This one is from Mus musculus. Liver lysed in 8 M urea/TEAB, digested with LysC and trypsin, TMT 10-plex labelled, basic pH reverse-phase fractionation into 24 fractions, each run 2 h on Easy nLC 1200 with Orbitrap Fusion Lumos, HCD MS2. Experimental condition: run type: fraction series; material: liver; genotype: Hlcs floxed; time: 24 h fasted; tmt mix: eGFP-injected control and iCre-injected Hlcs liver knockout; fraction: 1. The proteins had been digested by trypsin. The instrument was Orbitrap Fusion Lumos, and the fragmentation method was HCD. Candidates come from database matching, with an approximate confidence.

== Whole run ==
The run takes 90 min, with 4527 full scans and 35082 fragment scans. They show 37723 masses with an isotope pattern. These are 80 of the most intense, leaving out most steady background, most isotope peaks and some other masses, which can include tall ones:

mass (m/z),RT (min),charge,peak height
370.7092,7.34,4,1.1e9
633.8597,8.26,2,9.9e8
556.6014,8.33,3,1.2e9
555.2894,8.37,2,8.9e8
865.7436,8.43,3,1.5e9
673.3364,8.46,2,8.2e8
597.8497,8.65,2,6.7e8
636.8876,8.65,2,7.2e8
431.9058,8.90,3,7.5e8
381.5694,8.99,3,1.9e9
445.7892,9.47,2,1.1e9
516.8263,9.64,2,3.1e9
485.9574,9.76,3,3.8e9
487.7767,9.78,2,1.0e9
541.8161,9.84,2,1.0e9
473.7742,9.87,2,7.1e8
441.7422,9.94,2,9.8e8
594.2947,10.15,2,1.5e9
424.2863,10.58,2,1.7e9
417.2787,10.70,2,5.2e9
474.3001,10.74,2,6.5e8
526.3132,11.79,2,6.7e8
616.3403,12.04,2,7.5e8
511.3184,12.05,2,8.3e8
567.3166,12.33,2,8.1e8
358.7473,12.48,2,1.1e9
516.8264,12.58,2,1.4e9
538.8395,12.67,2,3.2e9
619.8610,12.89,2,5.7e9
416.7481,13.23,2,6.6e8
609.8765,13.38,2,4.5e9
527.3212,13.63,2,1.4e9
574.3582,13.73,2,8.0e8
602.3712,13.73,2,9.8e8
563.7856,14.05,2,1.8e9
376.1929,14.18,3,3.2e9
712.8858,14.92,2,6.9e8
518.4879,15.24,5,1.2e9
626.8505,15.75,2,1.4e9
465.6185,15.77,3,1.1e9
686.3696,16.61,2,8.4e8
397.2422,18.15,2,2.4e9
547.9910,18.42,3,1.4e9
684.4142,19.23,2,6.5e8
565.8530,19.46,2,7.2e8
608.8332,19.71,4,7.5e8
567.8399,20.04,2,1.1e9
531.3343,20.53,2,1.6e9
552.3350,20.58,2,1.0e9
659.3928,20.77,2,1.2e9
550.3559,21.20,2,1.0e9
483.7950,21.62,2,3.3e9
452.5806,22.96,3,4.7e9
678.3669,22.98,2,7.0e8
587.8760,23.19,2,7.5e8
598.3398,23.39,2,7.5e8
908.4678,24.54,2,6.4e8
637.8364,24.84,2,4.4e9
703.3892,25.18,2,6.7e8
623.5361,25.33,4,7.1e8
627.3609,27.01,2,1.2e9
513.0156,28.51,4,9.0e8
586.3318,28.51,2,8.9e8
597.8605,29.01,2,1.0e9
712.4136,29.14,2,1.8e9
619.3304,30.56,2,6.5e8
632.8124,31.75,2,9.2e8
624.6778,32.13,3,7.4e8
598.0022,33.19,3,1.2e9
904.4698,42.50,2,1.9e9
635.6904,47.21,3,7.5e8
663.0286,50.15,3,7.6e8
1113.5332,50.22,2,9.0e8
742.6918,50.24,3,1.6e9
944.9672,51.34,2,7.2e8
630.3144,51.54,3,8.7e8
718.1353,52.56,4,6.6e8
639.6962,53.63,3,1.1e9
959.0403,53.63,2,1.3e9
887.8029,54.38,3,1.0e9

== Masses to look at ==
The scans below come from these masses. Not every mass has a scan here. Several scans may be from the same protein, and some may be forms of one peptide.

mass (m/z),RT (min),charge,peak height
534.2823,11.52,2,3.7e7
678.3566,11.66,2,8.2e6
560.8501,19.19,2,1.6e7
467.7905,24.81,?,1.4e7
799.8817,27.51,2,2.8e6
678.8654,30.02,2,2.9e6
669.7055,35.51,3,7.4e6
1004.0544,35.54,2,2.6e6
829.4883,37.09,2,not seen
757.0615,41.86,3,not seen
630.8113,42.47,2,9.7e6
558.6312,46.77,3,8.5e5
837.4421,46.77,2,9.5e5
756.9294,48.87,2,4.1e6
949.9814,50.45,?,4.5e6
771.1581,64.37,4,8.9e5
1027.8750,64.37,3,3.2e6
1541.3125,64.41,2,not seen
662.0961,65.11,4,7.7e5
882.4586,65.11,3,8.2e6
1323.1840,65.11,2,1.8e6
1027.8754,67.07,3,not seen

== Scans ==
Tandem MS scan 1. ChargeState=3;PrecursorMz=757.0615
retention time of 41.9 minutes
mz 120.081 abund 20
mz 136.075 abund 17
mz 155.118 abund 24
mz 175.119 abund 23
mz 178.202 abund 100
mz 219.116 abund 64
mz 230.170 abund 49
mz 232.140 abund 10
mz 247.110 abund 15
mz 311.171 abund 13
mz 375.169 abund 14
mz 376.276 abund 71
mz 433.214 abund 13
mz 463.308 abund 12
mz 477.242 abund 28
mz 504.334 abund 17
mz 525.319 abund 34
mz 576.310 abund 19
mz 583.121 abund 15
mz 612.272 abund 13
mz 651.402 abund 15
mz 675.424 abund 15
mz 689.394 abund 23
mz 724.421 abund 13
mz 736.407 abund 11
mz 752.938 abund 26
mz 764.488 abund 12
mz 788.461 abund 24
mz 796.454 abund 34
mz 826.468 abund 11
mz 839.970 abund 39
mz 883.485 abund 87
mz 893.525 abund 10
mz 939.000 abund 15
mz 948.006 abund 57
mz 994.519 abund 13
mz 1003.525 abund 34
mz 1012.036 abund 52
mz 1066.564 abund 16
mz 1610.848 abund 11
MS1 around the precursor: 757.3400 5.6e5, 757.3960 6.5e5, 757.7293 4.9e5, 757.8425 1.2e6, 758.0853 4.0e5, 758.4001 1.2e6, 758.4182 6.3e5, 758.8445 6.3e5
ID: M(ox)VQESSSGGLLDRELFQK(tmt)
ID confidence: 99%
Source protein: Glutaminase liver isoform, mitochondrial (Gls2, Q571F8)
Peak assignments:
883.485	y_14 2+
376.276	y_1
219.116	a_2
948.006	y_15 2+
1012.036	y_16 2+
230.170	intact tag
839.970	y_13 2+
796.454	y_12 2+
1003.525	y_16-NH3 2+
525.319	y_6 2+
752.938	y_11 2+
120.081	imm. F
504.334	y_2
247.110	b_2
651.402	y_3
939.000	y_15-H2O 2+
375.169	b_3
724.421	y_10 2+
311.171	b_3-CH4SO
764.488	y_4
893.525	y_5

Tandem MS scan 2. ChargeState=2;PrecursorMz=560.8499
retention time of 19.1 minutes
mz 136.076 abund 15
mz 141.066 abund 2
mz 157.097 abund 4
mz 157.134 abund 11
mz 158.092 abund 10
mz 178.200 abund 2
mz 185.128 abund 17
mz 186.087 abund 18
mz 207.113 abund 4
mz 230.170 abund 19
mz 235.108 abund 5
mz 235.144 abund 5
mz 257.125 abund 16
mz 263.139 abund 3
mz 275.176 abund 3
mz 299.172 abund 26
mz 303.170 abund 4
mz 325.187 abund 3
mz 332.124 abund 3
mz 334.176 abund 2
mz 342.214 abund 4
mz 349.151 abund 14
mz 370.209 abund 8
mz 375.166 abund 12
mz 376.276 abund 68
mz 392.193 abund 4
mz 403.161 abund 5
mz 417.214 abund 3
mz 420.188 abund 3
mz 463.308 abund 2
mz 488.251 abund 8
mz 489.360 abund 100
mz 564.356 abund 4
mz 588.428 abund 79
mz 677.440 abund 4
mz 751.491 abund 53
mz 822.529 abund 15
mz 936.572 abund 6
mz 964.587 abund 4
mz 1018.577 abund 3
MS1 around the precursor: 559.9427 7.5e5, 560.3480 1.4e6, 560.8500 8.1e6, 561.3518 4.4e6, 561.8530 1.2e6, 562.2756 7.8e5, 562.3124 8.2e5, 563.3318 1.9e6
ID: IANAYVIK(tmt)
ID confidence: 99%
Source protein: Regulator of microtubule dynamics protein 1 (Rmdn1, Q9DCV4)
Peak assignments:
489.360	y_2
588.428	y_3
376.276	y_1
751.491	y_4
299.172	b_3
230.170	intact tag
186.087	internal-AN
185.128	b_2
257.125	internal-ANA
822.529	y_5
136.076	imm. Y
349.151	internal-NAY
157.134	a_2
158.092	internal-AN-CO
370.209	b_4
936.572	y_6
235.144	internal-YV-CO
235.108	internal-AY
342.214	a_4
207.113	internal-AY-CO
420.188	internal-ANAY
263.139	internal-YV
334.176	internal-AYV

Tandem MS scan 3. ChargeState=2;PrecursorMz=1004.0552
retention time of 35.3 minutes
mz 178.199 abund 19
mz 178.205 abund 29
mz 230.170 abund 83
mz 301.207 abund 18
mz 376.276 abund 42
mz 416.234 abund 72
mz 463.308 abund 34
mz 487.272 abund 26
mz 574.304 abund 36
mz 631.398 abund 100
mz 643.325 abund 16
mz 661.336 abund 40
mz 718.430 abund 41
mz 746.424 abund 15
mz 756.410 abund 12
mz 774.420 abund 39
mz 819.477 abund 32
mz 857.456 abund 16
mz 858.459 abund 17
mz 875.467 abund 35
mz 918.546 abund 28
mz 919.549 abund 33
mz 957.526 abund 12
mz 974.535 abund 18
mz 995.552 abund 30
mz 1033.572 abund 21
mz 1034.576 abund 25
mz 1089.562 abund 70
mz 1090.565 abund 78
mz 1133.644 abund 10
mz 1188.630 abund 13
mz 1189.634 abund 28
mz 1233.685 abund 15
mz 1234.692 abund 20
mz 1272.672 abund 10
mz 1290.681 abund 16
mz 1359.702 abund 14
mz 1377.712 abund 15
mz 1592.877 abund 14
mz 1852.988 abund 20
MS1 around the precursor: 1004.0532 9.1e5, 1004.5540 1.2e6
ID: (tmt)-ADASSLTVDVTSPASK(tmt)
ID confidence: 99%
Source protein: Golgi reassembly-stacking protein 2 (Gorasp2, Q99JX3)
Peak assignments:
631.398	y_4
230.170	intact tag
1090.565	b_9 iso1
416.234	b_2
1089.562	b_9
376.276	y_1
718.430	y_5
661.336	b_5
774.420	b_6
574.304	b_4
875.467	b_7
463.308	y_2
919.549	y_7 iso1
819.477	y_6
918.546	y_7
487.272	b_3
1034.576	y_8 iso1
1033.572	y_8
1234.692	y_10 iso1
301.207	b_1
974.535	b_8
643.325	b_5-H2O
857.456	b_7-H2O
746.424	a_6
1233.685	y_10
1188.630	b_10
756.410	b_6-H2O

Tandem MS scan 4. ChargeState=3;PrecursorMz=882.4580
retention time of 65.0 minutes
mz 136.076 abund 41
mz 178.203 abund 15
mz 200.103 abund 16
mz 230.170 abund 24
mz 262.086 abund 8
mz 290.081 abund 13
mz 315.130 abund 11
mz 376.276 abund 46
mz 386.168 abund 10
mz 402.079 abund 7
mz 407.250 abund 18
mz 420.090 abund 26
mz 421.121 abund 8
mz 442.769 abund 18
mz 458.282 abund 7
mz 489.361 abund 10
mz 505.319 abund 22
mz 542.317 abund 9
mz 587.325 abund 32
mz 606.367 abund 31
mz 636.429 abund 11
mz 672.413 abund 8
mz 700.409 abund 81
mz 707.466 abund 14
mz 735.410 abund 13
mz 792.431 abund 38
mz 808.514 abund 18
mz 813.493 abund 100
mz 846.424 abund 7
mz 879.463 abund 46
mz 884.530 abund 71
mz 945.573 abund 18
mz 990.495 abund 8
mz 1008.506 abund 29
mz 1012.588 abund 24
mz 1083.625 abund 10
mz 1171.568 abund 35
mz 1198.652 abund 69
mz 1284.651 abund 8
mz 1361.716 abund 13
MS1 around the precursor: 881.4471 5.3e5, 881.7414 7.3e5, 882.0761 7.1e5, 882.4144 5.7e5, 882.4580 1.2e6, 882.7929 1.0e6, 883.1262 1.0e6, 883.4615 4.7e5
ID: (tmt)-VEEILAQADYLYESGETEK(tmt)
ID confidence: 99%
Source protein: Regulator of microtubule dynamics protein 1 (Rmdn1, Q9DCV4)
Peak assignments:
813.493	b_5
700.409	b_4
884.530	b_6
1198.652	b_9
376.276	y_1
879.463	y_6
136.076	imm. Y
792.431	y_5
1171.568	y_8
587.325	b_3
606.367	y_3
1008.506	y_7
230.170	intact tag
1012.588	b_7
505.319	y_2
200.103	internal-AQ
1361.716	b_10
735.410	y_4
315.130	internal-QAD
386.168	internal-AQAD
1083.625	b_8
990.495	y_7-H2O
1284.651	y_9
672.413	a_4
458.282	b_2

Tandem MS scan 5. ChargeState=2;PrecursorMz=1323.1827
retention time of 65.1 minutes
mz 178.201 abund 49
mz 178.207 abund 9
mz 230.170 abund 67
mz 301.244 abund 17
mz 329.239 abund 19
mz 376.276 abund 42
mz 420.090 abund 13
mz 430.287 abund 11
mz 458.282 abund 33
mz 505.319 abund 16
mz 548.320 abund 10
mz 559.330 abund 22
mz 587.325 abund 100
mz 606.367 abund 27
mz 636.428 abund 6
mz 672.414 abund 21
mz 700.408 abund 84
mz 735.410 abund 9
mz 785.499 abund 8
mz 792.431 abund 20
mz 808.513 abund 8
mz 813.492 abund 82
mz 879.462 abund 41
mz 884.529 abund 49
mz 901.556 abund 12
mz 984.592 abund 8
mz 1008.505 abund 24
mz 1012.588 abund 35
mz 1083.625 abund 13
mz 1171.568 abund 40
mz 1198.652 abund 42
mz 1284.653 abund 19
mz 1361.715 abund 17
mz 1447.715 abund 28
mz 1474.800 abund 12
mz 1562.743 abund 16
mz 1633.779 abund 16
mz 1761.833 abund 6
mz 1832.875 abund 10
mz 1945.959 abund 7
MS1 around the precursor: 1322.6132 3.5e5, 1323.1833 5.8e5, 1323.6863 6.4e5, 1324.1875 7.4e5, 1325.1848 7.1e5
The same neutral mass as scan 4, at another charge and at about the same time. The peaks in common include scan 4's y_2, y_3, y_4, y_5, y_6, y_7, y_8 and y_9.
ID: (tmt)-VEEILAQADYLYESGETEK(tmt)
ID confidence: 99%
Source protein: Regulator of microtubule dynamics protein 1 (Rmdn1, Q9DCV4)
Peak assignments:
587.325	b_3
700.408	b_4
813.492	b_5
230.170	intact tag
884.529	b_6
1198.652	b_9
376.276	y_1
879.462	y_6
1171.568	y_8
1012.588	b_7
458.282	b_2
1447.715	y_10
606.367	y_3
1008.505	y_7
559.330	a_3
672.414	a_4
792.431	y_5
329.239	b_1
1284.653	y_9
1361.715	b_10
301.244	a_1
1633.779	y_12
1562.743	y_11
505.319	y_2
1083.625	b_8
1474.800	b_11
430.287	a_2
1832.875	y_14
735.410	y_4
984.592	a_7
785.499	a_5
1945.959	y_15
1761.833	y_13

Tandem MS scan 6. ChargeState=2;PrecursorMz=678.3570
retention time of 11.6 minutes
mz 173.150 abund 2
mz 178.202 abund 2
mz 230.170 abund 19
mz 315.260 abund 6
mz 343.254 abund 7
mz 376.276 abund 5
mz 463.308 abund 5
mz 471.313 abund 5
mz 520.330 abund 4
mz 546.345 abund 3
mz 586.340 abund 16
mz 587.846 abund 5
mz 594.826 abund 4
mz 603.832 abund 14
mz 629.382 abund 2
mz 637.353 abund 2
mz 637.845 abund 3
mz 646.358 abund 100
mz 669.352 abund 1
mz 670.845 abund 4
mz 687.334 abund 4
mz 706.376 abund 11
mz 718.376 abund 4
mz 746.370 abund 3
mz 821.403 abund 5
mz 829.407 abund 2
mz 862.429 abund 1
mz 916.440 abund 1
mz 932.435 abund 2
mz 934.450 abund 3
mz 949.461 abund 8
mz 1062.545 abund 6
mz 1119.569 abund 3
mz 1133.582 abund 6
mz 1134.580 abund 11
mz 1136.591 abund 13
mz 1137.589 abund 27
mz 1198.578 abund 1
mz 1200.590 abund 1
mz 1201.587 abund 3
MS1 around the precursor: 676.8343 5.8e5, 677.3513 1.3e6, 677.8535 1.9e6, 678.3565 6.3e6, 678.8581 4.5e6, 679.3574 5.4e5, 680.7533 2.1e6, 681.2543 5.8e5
ID: (tmt)-LQDC(cam)M(ox)SK(tmt)
ID confidence: 90%
Source protein: Glutaminase liver isoform, mitochondrial (Gls2, Q571F8)
Peak assignments:
646.358	p-CH4SO 2+
230.170	intact tag
586.340	b_3
706.376	y_4-CH4SO
949.461	y_6-CH4SO
343.254	b_1
315.260	a_1
821.403	y_5-CH4SO
376.276	y_1
463.308	y_2
471.313	b_2
718.376	a_4
746.370	b_4
546.345	y_3-CH4SO
829.407	b_5-CH4SO
916.440	b_6-CH4SO
669.352	p-H2O 2+

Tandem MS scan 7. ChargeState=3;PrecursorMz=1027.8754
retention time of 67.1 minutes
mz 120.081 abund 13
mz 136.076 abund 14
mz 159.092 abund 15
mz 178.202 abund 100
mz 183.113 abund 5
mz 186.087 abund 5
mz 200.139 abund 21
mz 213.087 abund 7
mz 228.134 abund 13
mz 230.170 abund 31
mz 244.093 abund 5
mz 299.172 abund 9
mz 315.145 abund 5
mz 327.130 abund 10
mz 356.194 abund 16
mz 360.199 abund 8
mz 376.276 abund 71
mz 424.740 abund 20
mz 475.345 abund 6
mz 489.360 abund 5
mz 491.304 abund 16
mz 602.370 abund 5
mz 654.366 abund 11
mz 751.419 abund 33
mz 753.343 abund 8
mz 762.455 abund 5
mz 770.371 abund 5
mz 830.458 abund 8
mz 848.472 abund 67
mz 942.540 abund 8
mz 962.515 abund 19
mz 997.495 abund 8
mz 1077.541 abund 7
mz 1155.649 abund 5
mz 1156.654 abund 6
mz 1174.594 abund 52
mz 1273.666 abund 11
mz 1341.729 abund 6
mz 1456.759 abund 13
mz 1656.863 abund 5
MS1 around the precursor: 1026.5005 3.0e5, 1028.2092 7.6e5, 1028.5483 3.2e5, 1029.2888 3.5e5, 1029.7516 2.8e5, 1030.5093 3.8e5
ID: NIQVDEANLLTWQGLIVPDNPPYDK(tmt)
ID confidence: 99%
Source protein: Ubiquitin-conjugating enzyme E2 L3 (Ube2l3, P68037)
Peak assignments:
376.276	y_1
848.472	y_5
1174.594	y_8
751.419	y_4
230.170	intact tag
200.139	a_2
424.740	y_5 2+
962.515	y_6
356.194	b_3
491.304	y_2
159.092	imm. W
136.076	imm. Y
228.134	b_2
654.366	y_3
1273.666	y_9
327.130	internal-PDN
299.172	internal-ANL
997.495	b_9
830.458	y_5-H2O
753.343	b_7-NH3
213.087	internal-PD
1077.541	y_7
186.087	internal-AN
315.145	internal-WQ
770.371	b_7

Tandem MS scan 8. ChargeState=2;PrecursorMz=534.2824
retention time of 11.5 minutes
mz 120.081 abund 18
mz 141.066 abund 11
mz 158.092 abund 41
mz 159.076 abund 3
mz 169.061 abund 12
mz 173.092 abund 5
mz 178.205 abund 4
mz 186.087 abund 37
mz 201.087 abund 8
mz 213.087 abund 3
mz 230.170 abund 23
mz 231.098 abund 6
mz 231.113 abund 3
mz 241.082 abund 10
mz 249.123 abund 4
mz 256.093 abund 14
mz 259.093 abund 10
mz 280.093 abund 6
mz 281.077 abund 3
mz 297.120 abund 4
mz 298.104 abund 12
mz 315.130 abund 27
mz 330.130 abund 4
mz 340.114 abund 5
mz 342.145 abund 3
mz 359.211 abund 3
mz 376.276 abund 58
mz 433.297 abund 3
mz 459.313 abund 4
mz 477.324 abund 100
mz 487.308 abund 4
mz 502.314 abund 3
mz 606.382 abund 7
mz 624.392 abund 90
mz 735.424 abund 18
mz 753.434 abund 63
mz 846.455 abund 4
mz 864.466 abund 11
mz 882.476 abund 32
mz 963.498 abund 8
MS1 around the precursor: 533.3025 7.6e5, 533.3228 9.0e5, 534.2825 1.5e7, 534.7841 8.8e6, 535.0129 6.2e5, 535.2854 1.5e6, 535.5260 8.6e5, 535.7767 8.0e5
ID: NAEEFTK(tmt)
ID confidence: 99%
Source protein: Ubiquitin-conjugating enzyme E2 L3 (Ube2l3, P68037)
Peak assignments:
477.324	y_2
624.392	y_3
753.434	y_4
376.276	y_1
158.092	a_2
186.087	b_2
882.476	y_5
315.130	b_3
230.170	intact tag
735.424	y_4-H2O
120.081	imm. F
169.061	b_2-NH3
298.104	b_3-NH3
864.466	y_5-H2O
259.093	internal-EE
241.082	internal-EE-H2O
201.087	internal-AE
606.382	y_3-H2O
231.098	internal-EE-CO
173.092	internal-AE-CO
459.313	y_2-H2O
297.120	b_3-H2O
330.130	internal-AEE
249.123	internal-FT
231.113	internal-FT-H2O

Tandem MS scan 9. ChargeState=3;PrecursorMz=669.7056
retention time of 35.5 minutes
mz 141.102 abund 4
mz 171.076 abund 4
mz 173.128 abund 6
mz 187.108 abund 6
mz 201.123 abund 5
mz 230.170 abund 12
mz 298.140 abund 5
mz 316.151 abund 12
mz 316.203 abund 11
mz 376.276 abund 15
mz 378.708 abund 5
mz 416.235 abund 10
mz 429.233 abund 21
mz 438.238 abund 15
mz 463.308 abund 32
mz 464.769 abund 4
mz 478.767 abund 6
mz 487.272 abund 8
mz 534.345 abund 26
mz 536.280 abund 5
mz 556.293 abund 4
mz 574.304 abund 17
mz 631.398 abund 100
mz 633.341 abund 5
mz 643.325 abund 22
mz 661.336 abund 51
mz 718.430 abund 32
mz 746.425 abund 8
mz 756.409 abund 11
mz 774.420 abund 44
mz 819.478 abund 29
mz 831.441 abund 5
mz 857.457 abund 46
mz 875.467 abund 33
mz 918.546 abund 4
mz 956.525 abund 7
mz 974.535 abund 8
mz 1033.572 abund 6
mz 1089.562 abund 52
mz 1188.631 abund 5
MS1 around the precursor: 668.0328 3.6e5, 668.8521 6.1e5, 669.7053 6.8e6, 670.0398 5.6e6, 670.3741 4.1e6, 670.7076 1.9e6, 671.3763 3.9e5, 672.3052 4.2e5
The same neutral mass as scan 3, at another charge and at about the same time. Shared peaks include scan 3's b_10, y_1, y_2, y_4, y_5, y_6, y_7 and y_8.
ID: (tmt)-ADASSLTVDVTSPASK(tmt)
ID confidence: 99%
Source protein: Golgi reassembly-stacking protein 2 (Gorasp2, Q99JX3)
Peak assignments:
631.398	y_4
1089.562	b_9
661.336	b_5
857.457	b_7-H2O
774.420	b_6
875.467	b_7
718.430	y_5
463.308	y_2
819.478	y_6
534.345	y_3
643.325	b_5-H2O
429.233	internal-LTVD
574.304	b_4
376.276	y_1
230.170	intact tag
316.151	internal-TVD
316.203	y_4 2+
756.409	b_6-H2O
416.235	b_2
974.535	b_8
746.425	a_6
487.272	b_3
956.525	b_8-H2O
1033.572	y_8
173.128	internal-SL-CO
201.123	internal-SL
298.140	internal-TVD-H2O
633.341	a_5
1188.631	b_10
918.546	y_7
556.293	b_4-H2O

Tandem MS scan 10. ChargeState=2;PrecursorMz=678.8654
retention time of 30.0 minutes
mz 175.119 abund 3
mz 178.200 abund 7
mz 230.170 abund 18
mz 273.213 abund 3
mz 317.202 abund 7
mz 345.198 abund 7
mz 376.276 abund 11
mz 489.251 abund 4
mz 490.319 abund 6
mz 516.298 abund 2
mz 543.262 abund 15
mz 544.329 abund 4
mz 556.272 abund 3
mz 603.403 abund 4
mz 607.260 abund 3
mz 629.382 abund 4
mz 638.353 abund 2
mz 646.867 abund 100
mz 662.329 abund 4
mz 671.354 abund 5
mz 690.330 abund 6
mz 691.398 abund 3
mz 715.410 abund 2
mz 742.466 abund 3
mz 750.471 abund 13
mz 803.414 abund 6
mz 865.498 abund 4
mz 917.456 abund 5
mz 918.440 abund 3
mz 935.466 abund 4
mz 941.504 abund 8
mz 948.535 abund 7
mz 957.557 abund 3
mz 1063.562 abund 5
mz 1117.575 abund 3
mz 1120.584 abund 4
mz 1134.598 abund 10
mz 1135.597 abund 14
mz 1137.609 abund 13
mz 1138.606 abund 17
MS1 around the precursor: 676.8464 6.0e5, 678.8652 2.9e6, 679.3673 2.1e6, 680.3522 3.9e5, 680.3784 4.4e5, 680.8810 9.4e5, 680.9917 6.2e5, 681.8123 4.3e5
ID: (tmt)-DM(ox)DFLNK(tmt)
ID confidence: 99%
Source protein: Phosphatidylinositol 5-phosphate 4-kinase type-2 gamma (Pip4k2c, Q91XU3)
Peak assignments:
646.867	p-CH4SO 2+
230.170	intact tag
543.262	b_3-CH4SO
750.471	y_4
376.276	y_1
345.198	b_1
317.202	a_1
948.535	y_6-CH4SO
690.330	b_4-CH4SO
490.319	y_2
803.414	b_5-CH4SO
917.456	b_6-CH4SO
603.403	y_3
865.498	y_5
607.260	b_3
Probably mixed in: (tmt)-AQSLLSAGHPEGEQIIR (3+, m/z 679.04): y_1 175.119, b_3 516.298, b_4 629.382, y_6 715.410, b_5 742.466, y_8 941.504, b_8 957.557

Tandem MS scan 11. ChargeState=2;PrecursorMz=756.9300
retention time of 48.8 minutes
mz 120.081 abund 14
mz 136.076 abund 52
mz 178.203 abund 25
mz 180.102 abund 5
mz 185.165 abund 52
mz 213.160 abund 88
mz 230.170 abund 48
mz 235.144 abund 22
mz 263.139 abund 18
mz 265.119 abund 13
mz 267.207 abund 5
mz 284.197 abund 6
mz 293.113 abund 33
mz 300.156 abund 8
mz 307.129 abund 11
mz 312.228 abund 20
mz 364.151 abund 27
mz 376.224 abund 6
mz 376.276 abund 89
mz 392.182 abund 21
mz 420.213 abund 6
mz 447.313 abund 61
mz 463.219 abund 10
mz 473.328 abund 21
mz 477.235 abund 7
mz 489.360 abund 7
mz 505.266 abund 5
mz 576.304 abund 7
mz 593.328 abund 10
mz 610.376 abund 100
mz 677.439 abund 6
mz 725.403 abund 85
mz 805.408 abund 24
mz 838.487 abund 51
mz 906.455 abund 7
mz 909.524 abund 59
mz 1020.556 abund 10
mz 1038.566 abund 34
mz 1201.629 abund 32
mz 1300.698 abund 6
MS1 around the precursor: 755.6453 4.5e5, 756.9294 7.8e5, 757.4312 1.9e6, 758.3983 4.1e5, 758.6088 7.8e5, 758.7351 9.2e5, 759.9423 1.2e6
ID: VLVYEALDYAK(tmt)
ID confidence: 99%
Source protein: Regulator of microtubule dynamics protein 1 (Rmdn1, Q9DCV4)
Peak assignments:
610.376	y_3
376.276	y_1
213.160	b_2
725.403	y_4
447.313	y_2
909.524	y_6
136.076	imm. Y
185.165	a_2
838.487	y_5
230.170	intact tag
1038.566	y_7
293.113	internal-YE
1201.629	y_8
364.151	internal-YEA
235.144	internal-VY-CO
392.182	internal-VYE
312.228	b_3
263.139	internal-VY
265.119	internal-YE-CO
1020.556	y_7-H2O
463.219	internal-VYEA
300.156	internal-ALD
477.235	internal-YEAL
1300.698	y_9
376.224	internal-LVY
505.266	internal-LVYE

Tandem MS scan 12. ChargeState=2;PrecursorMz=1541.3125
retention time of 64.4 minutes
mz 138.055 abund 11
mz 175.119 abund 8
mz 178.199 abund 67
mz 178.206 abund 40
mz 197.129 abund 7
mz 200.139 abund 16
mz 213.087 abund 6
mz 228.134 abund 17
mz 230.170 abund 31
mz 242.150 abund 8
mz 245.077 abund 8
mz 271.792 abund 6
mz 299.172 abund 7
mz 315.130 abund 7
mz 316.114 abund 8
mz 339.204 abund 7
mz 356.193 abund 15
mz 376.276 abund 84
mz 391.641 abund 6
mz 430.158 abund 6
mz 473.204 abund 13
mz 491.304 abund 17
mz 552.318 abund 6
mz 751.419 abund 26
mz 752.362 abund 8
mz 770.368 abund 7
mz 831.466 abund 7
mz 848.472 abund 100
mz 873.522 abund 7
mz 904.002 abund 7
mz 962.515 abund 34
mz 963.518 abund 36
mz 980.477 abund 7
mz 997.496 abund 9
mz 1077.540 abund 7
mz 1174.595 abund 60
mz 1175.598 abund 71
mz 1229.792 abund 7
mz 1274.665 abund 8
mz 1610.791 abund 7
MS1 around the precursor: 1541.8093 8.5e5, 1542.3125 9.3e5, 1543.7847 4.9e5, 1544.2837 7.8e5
Same neutral mass as scan 7, at another charge, but 3 min earlier. The peaks in common include that scan's b_9, y_1, y_2, y_4, y_5, y_6, y_7 and y_8.
ID: NIQVDEANLLTWQGLIVPDNPPYDK(tmt)
ID confidence: 90%
Source protein: Ubiquitin-conjugating enzyme E2 L3 (Ube2l3, P68037)
Peak assignments:
848.472	y_5
376.276	y_1
1175.598	y_8 iso1
1174.595	y_8
963.518	y_6 iso1
962.515	y_6
230.170	intact tag
751.419	y_4
228.134	b_2
491.304	y_2
200.139	a_2
356.193	b_3
473.204	internal-PPYD
997.496	b_9
242.150	internal-IQ
752.362	b_7-H2O
245.077	internal-DE
316.114	internal-DEA
980.477	b_9-NH3
1077.540	y_7
770.368	b_7
299.172	internal-ANL
315.130	internal-EAN
197.129	internal-VP
213.087	internal-PD
430.158	internal-DEAN

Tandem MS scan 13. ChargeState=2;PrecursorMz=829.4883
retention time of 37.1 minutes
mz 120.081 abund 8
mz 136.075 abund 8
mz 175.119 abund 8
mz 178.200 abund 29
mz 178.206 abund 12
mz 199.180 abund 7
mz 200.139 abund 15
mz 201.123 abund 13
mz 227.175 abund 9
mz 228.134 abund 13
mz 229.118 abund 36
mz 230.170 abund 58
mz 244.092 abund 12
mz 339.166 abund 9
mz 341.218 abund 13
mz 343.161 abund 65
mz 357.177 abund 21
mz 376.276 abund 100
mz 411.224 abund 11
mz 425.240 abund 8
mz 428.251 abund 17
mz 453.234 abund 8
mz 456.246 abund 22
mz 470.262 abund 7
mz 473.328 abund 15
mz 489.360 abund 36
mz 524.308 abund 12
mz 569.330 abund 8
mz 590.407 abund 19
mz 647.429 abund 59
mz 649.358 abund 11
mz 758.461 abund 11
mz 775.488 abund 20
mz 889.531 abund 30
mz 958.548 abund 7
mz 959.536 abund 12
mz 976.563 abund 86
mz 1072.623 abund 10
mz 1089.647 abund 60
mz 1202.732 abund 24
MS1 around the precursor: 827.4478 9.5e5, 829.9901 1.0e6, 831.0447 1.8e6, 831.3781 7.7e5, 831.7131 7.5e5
ID: VENLLLSNQGTIK(tmt)
ID confidence: 99%
Source protein: Cyclin-G-associated kinase (Gak, Q99KY4)
Peak assignments:
376.276	y_1
976.563	y_7
343.161	b_3
1089.647	y_8
647.429	y_4
230.170	intact tag
229.118	b_2
489.360	y_2
889.531	y_6
1202.732	y_9
456.246	b_4
357.177	internal-ENL
775.488	y_5
590.407	y_3
428.251	a_4
200.139	internal-NL-CO
228.134	internal-NL
341.218	internal-NLL
201.123	a_2
959.536	y_7-NH3
244.092	internal-EN
758.461	y_5-NH3
1072.623	y_8-NH3
339.166	internal-ENL-H2O
227.175	internal-LL
569.330	b_5
199.180	internal-LL-CO
470.262	internal-ENLL
958.548	y_7-H2O

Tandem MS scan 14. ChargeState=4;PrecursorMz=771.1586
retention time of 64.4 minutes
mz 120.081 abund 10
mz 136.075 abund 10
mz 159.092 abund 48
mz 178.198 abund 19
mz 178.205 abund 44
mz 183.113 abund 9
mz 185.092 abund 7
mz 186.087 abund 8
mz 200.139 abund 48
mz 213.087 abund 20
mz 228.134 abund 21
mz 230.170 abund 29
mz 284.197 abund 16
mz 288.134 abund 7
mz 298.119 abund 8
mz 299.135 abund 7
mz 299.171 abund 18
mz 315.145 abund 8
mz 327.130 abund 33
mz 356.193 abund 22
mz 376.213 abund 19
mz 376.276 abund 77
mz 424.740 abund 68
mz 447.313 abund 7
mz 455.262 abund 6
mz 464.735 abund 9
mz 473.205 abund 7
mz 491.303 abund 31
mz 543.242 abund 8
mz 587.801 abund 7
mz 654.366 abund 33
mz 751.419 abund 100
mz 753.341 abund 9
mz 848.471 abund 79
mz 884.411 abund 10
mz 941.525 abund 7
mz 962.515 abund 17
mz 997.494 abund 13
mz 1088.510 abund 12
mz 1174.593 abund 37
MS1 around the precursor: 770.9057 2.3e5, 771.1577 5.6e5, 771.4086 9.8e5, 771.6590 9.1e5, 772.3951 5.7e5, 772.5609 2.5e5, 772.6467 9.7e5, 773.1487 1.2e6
The same neutral mass as scan 7, in a different charge state, but 3 min earlier. Shared peaks include that scan's y_1, y_2, y_3, y_4, y_5, y_5 2+, y_6 and y_8.
ID: NIQVDEANLLTWQGLIVPDNPPYDK(tmt)
ID confidence: 99%
Source protein: Ubiquitin-conjugating enzyme E2 L3 (Ube2l3, P68037)
Peak assignments:
751.419	y_4
848.471	y_5
376.276	y_1
424.740	y_5 2+
200.139	a_2
159.092	imm. W
1174.593	y_8
327.130	internal-PDN
654.366	y_3
491.303	y_2
230.170	intact tag
356.193	b_3
228.134	b_2
213.087	internal-PD
376.213	y_4 2+
299.171	internal-ANL
962.515	y_6
284.197	internal-GLI
997.494	b_9
136.075	imm. Y
884.411	b_8
753.341	b_7-NH3
315.145	internal-WQ
186.087	internal-AN
288.134	internal-TW
587.801	y_8 2+
473.205	internal-PPYD
185.092	internal-PD-CO
455.262	b_4

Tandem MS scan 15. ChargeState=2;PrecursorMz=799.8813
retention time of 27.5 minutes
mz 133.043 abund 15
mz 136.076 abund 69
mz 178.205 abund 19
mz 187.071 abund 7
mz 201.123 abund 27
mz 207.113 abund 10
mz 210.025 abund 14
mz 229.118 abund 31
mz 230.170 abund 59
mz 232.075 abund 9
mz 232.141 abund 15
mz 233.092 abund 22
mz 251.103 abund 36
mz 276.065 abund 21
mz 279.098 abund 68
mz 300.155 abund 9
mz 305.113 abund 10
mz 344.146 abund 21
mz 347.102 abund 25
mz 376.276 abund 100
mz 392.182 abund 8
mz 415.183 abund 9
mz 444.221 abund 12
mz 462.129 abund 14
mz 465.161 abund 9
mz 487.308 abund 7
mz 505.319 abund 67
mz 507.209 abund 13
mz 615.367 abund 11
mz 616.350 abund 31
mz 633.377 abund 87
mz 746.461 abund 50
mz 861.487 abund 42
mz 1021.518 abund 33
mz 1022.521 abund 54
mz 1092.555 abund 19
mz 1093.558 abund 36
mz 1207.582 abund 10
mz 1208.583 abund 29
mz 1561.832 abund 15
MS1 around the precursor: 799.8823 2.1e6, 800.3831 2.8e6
ID: YDLDAC(cam)DIQEK(tmt)
ID confidence: 99%
Source protein: Cyclin-G-associated kinase (Gak, Q99KY4)
Peak assignments:
376.276	y_1
633.377	y_3
136.076	imm. Y
279.098	b_2
505.319	y_2
230.170	intact tag
746.461	y_4
861.487	y_5
251.103	a_2
1021.518	y_6
616.350	y_3-NH3
229.118	internal-DL
201.123	internal-DL-CO
347.102	internal-DAC(cam)
276.065	internal-C(cam)D
344.146	internal-DLD
1092.555	y_7
133.043	imm. C(cam)
462.129	internal-DAC(cam)D
507.209	b_4
615.367	y_3-H2O
1207.582	y_8
300.155	internal-LDA
415.183	internal-DLDA
232.075	internal-AC(cam)
392.182	b_3
187.071	internal-DA
487.308	y_2-H2O

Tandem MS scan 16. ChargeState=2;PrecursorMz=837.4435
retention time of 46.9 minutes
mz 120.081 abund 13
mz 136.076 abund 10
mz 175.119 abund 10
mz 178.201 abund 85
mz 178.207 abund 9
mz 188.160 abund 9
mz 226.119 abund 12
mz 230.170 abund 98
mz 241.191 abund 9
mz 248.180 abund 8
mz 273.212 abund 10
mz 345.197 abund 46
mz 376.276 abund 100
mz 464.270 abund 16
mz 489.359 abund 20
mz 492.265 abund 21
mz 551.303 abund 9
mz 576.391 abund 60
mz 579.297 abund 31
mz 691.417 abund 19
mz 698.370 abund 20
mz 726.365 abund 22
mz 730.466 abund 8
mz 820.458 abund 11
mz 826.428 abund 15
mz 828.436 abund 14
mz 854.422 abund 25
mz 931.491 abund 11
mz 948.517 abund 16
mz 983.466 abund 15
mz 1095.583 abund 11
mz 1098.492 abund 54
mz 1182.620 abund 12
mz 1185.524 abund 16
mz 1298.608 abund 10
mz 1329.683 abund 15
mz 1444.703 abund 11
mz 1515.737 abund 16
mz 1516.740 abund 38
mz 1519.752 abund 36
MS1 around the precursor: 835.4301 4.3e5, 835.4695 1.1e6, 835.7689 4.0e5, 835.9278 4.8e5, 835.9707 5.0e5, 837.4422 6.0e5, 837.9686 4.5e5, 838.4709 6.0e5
ID: (tmt)-DFSFQEDSLK(tmt)
ID confidence: 99%
Source protein: Utrophin (Utrn, E9Q6R7)
Peak assignments:
376.276	y_1
230.170	intact tag
576.391	y_3
1098.492	b_7
345.197	b_1
579.297	b_3
854.422	b_5
726.365	b_4
492.265	b_2
489.359	y_2
698.370	a_4
691.417	y_4
948.517	y_6
1185.524	b_8
464.270	a_2
826.428	a_5
1329.683	y_9
983.466	b_6
828.436	p-H2O 2+
120.081	imm. F
1182.620	y_8
820.458	y_5
931.491	y_6-NH3
1095.583	y_7
1298.608	b_9
551.303	a_3

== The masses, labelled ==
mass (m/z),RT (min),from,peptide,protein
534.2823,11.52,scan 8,NAEEFTK(tmt),Ube2l3
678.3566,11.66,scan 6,(tmt)-LQDC(cam)M(ox)SK(tmt),Gls2
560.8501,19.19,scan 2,IANAYVIK(tmt),Rmdn1
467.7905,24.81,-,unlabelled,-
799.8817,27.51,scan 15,YDLDAC(cam)DIQEK(tmt),Gak
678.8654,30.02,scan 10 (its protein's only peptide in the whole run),(tmt)-DM(ox)DFLNK(tmt),Pip4k2c (rests on one peptide)
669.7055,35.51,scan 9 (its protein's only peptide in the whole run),(tmt)-ADASSLTVDVTSPASK(tmt),Gorasp2 (rests on one peptide)
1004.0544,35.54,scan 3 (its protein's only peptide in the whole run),(tmt)-ADASSLTVDVTSPASK(tmt),Gorasp2 (rests on one peptide)
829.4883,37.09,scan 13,VENLLLSNQGTIK(tmt),Gak
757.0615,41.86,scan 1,M(ox)VQESSSGGLLDRELFQK(tmt),Gls2
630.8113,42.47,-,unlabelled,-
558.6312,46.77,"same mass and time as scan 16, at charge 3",(tmt)-DFSFQEDSLK(tmt),Utrn
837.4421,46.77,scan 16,(tmt)-DFSFQEDSLK(tmt),Utrn
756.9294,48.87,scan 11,VLVYEALDYAK(tmt),Rmdn1
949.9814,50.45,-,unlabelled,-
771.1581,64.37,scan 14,NIQVDEANLLTWQGLIVPDNPPYDK(tmt),Ube2l3
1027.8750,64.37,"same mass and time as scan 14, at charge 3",NIQVDEANLLTWQGLIVPDNPPYDK(tmt),Ube2l3
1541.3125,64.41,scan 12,NIQVDEANLLTWQGLIVPDNPPYDK(tmt),Ube2l3
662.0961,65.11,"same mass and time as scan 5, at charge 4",(tmt)-VEEILAQADYLYESGETEK(tmt),Rmdn1
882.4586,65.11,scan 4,(tmt)-VEEILAQADYLYESGETEK(tmt),Rmdn1
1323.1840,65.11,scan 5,(tmt)-VEEILAQADYLYESGETEK(tmt),Rmdn1
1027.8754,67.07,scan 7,NIQVDEANLLTWQGLIVPDNPPYDK(tmt),Ube2l3

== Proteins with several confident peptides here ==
- Scans 1 and 6: 2 peptides of Glutaminase liver isoform, mitochondrial (Gls2, Q571F8). These scans cover residues 108-114 and 118-135 of its 602 residues.
- Scans 2, 4, 5 and 11: 3 peptides of Regulator of microtubule dynamics protein 1 (Rmdn1, Q9DCV4). These scans cover residues 78-96, 136-146 and 179-186 of its 305 residues.
- Scans 7, 8, 12 and 14: 2 peptides of Ubiquitin-conjugating enzyme E2 L3 (Ube2l3, P68037). These scans cover residues 24-48 and 139-145 of its 154 residues.
- Scans 13 and 15: 2 peptides of Cyclin-G-associated kinase (Gak, Q99KY4). These scans cover residues 176-188 and 684-694 of its 1305 residues.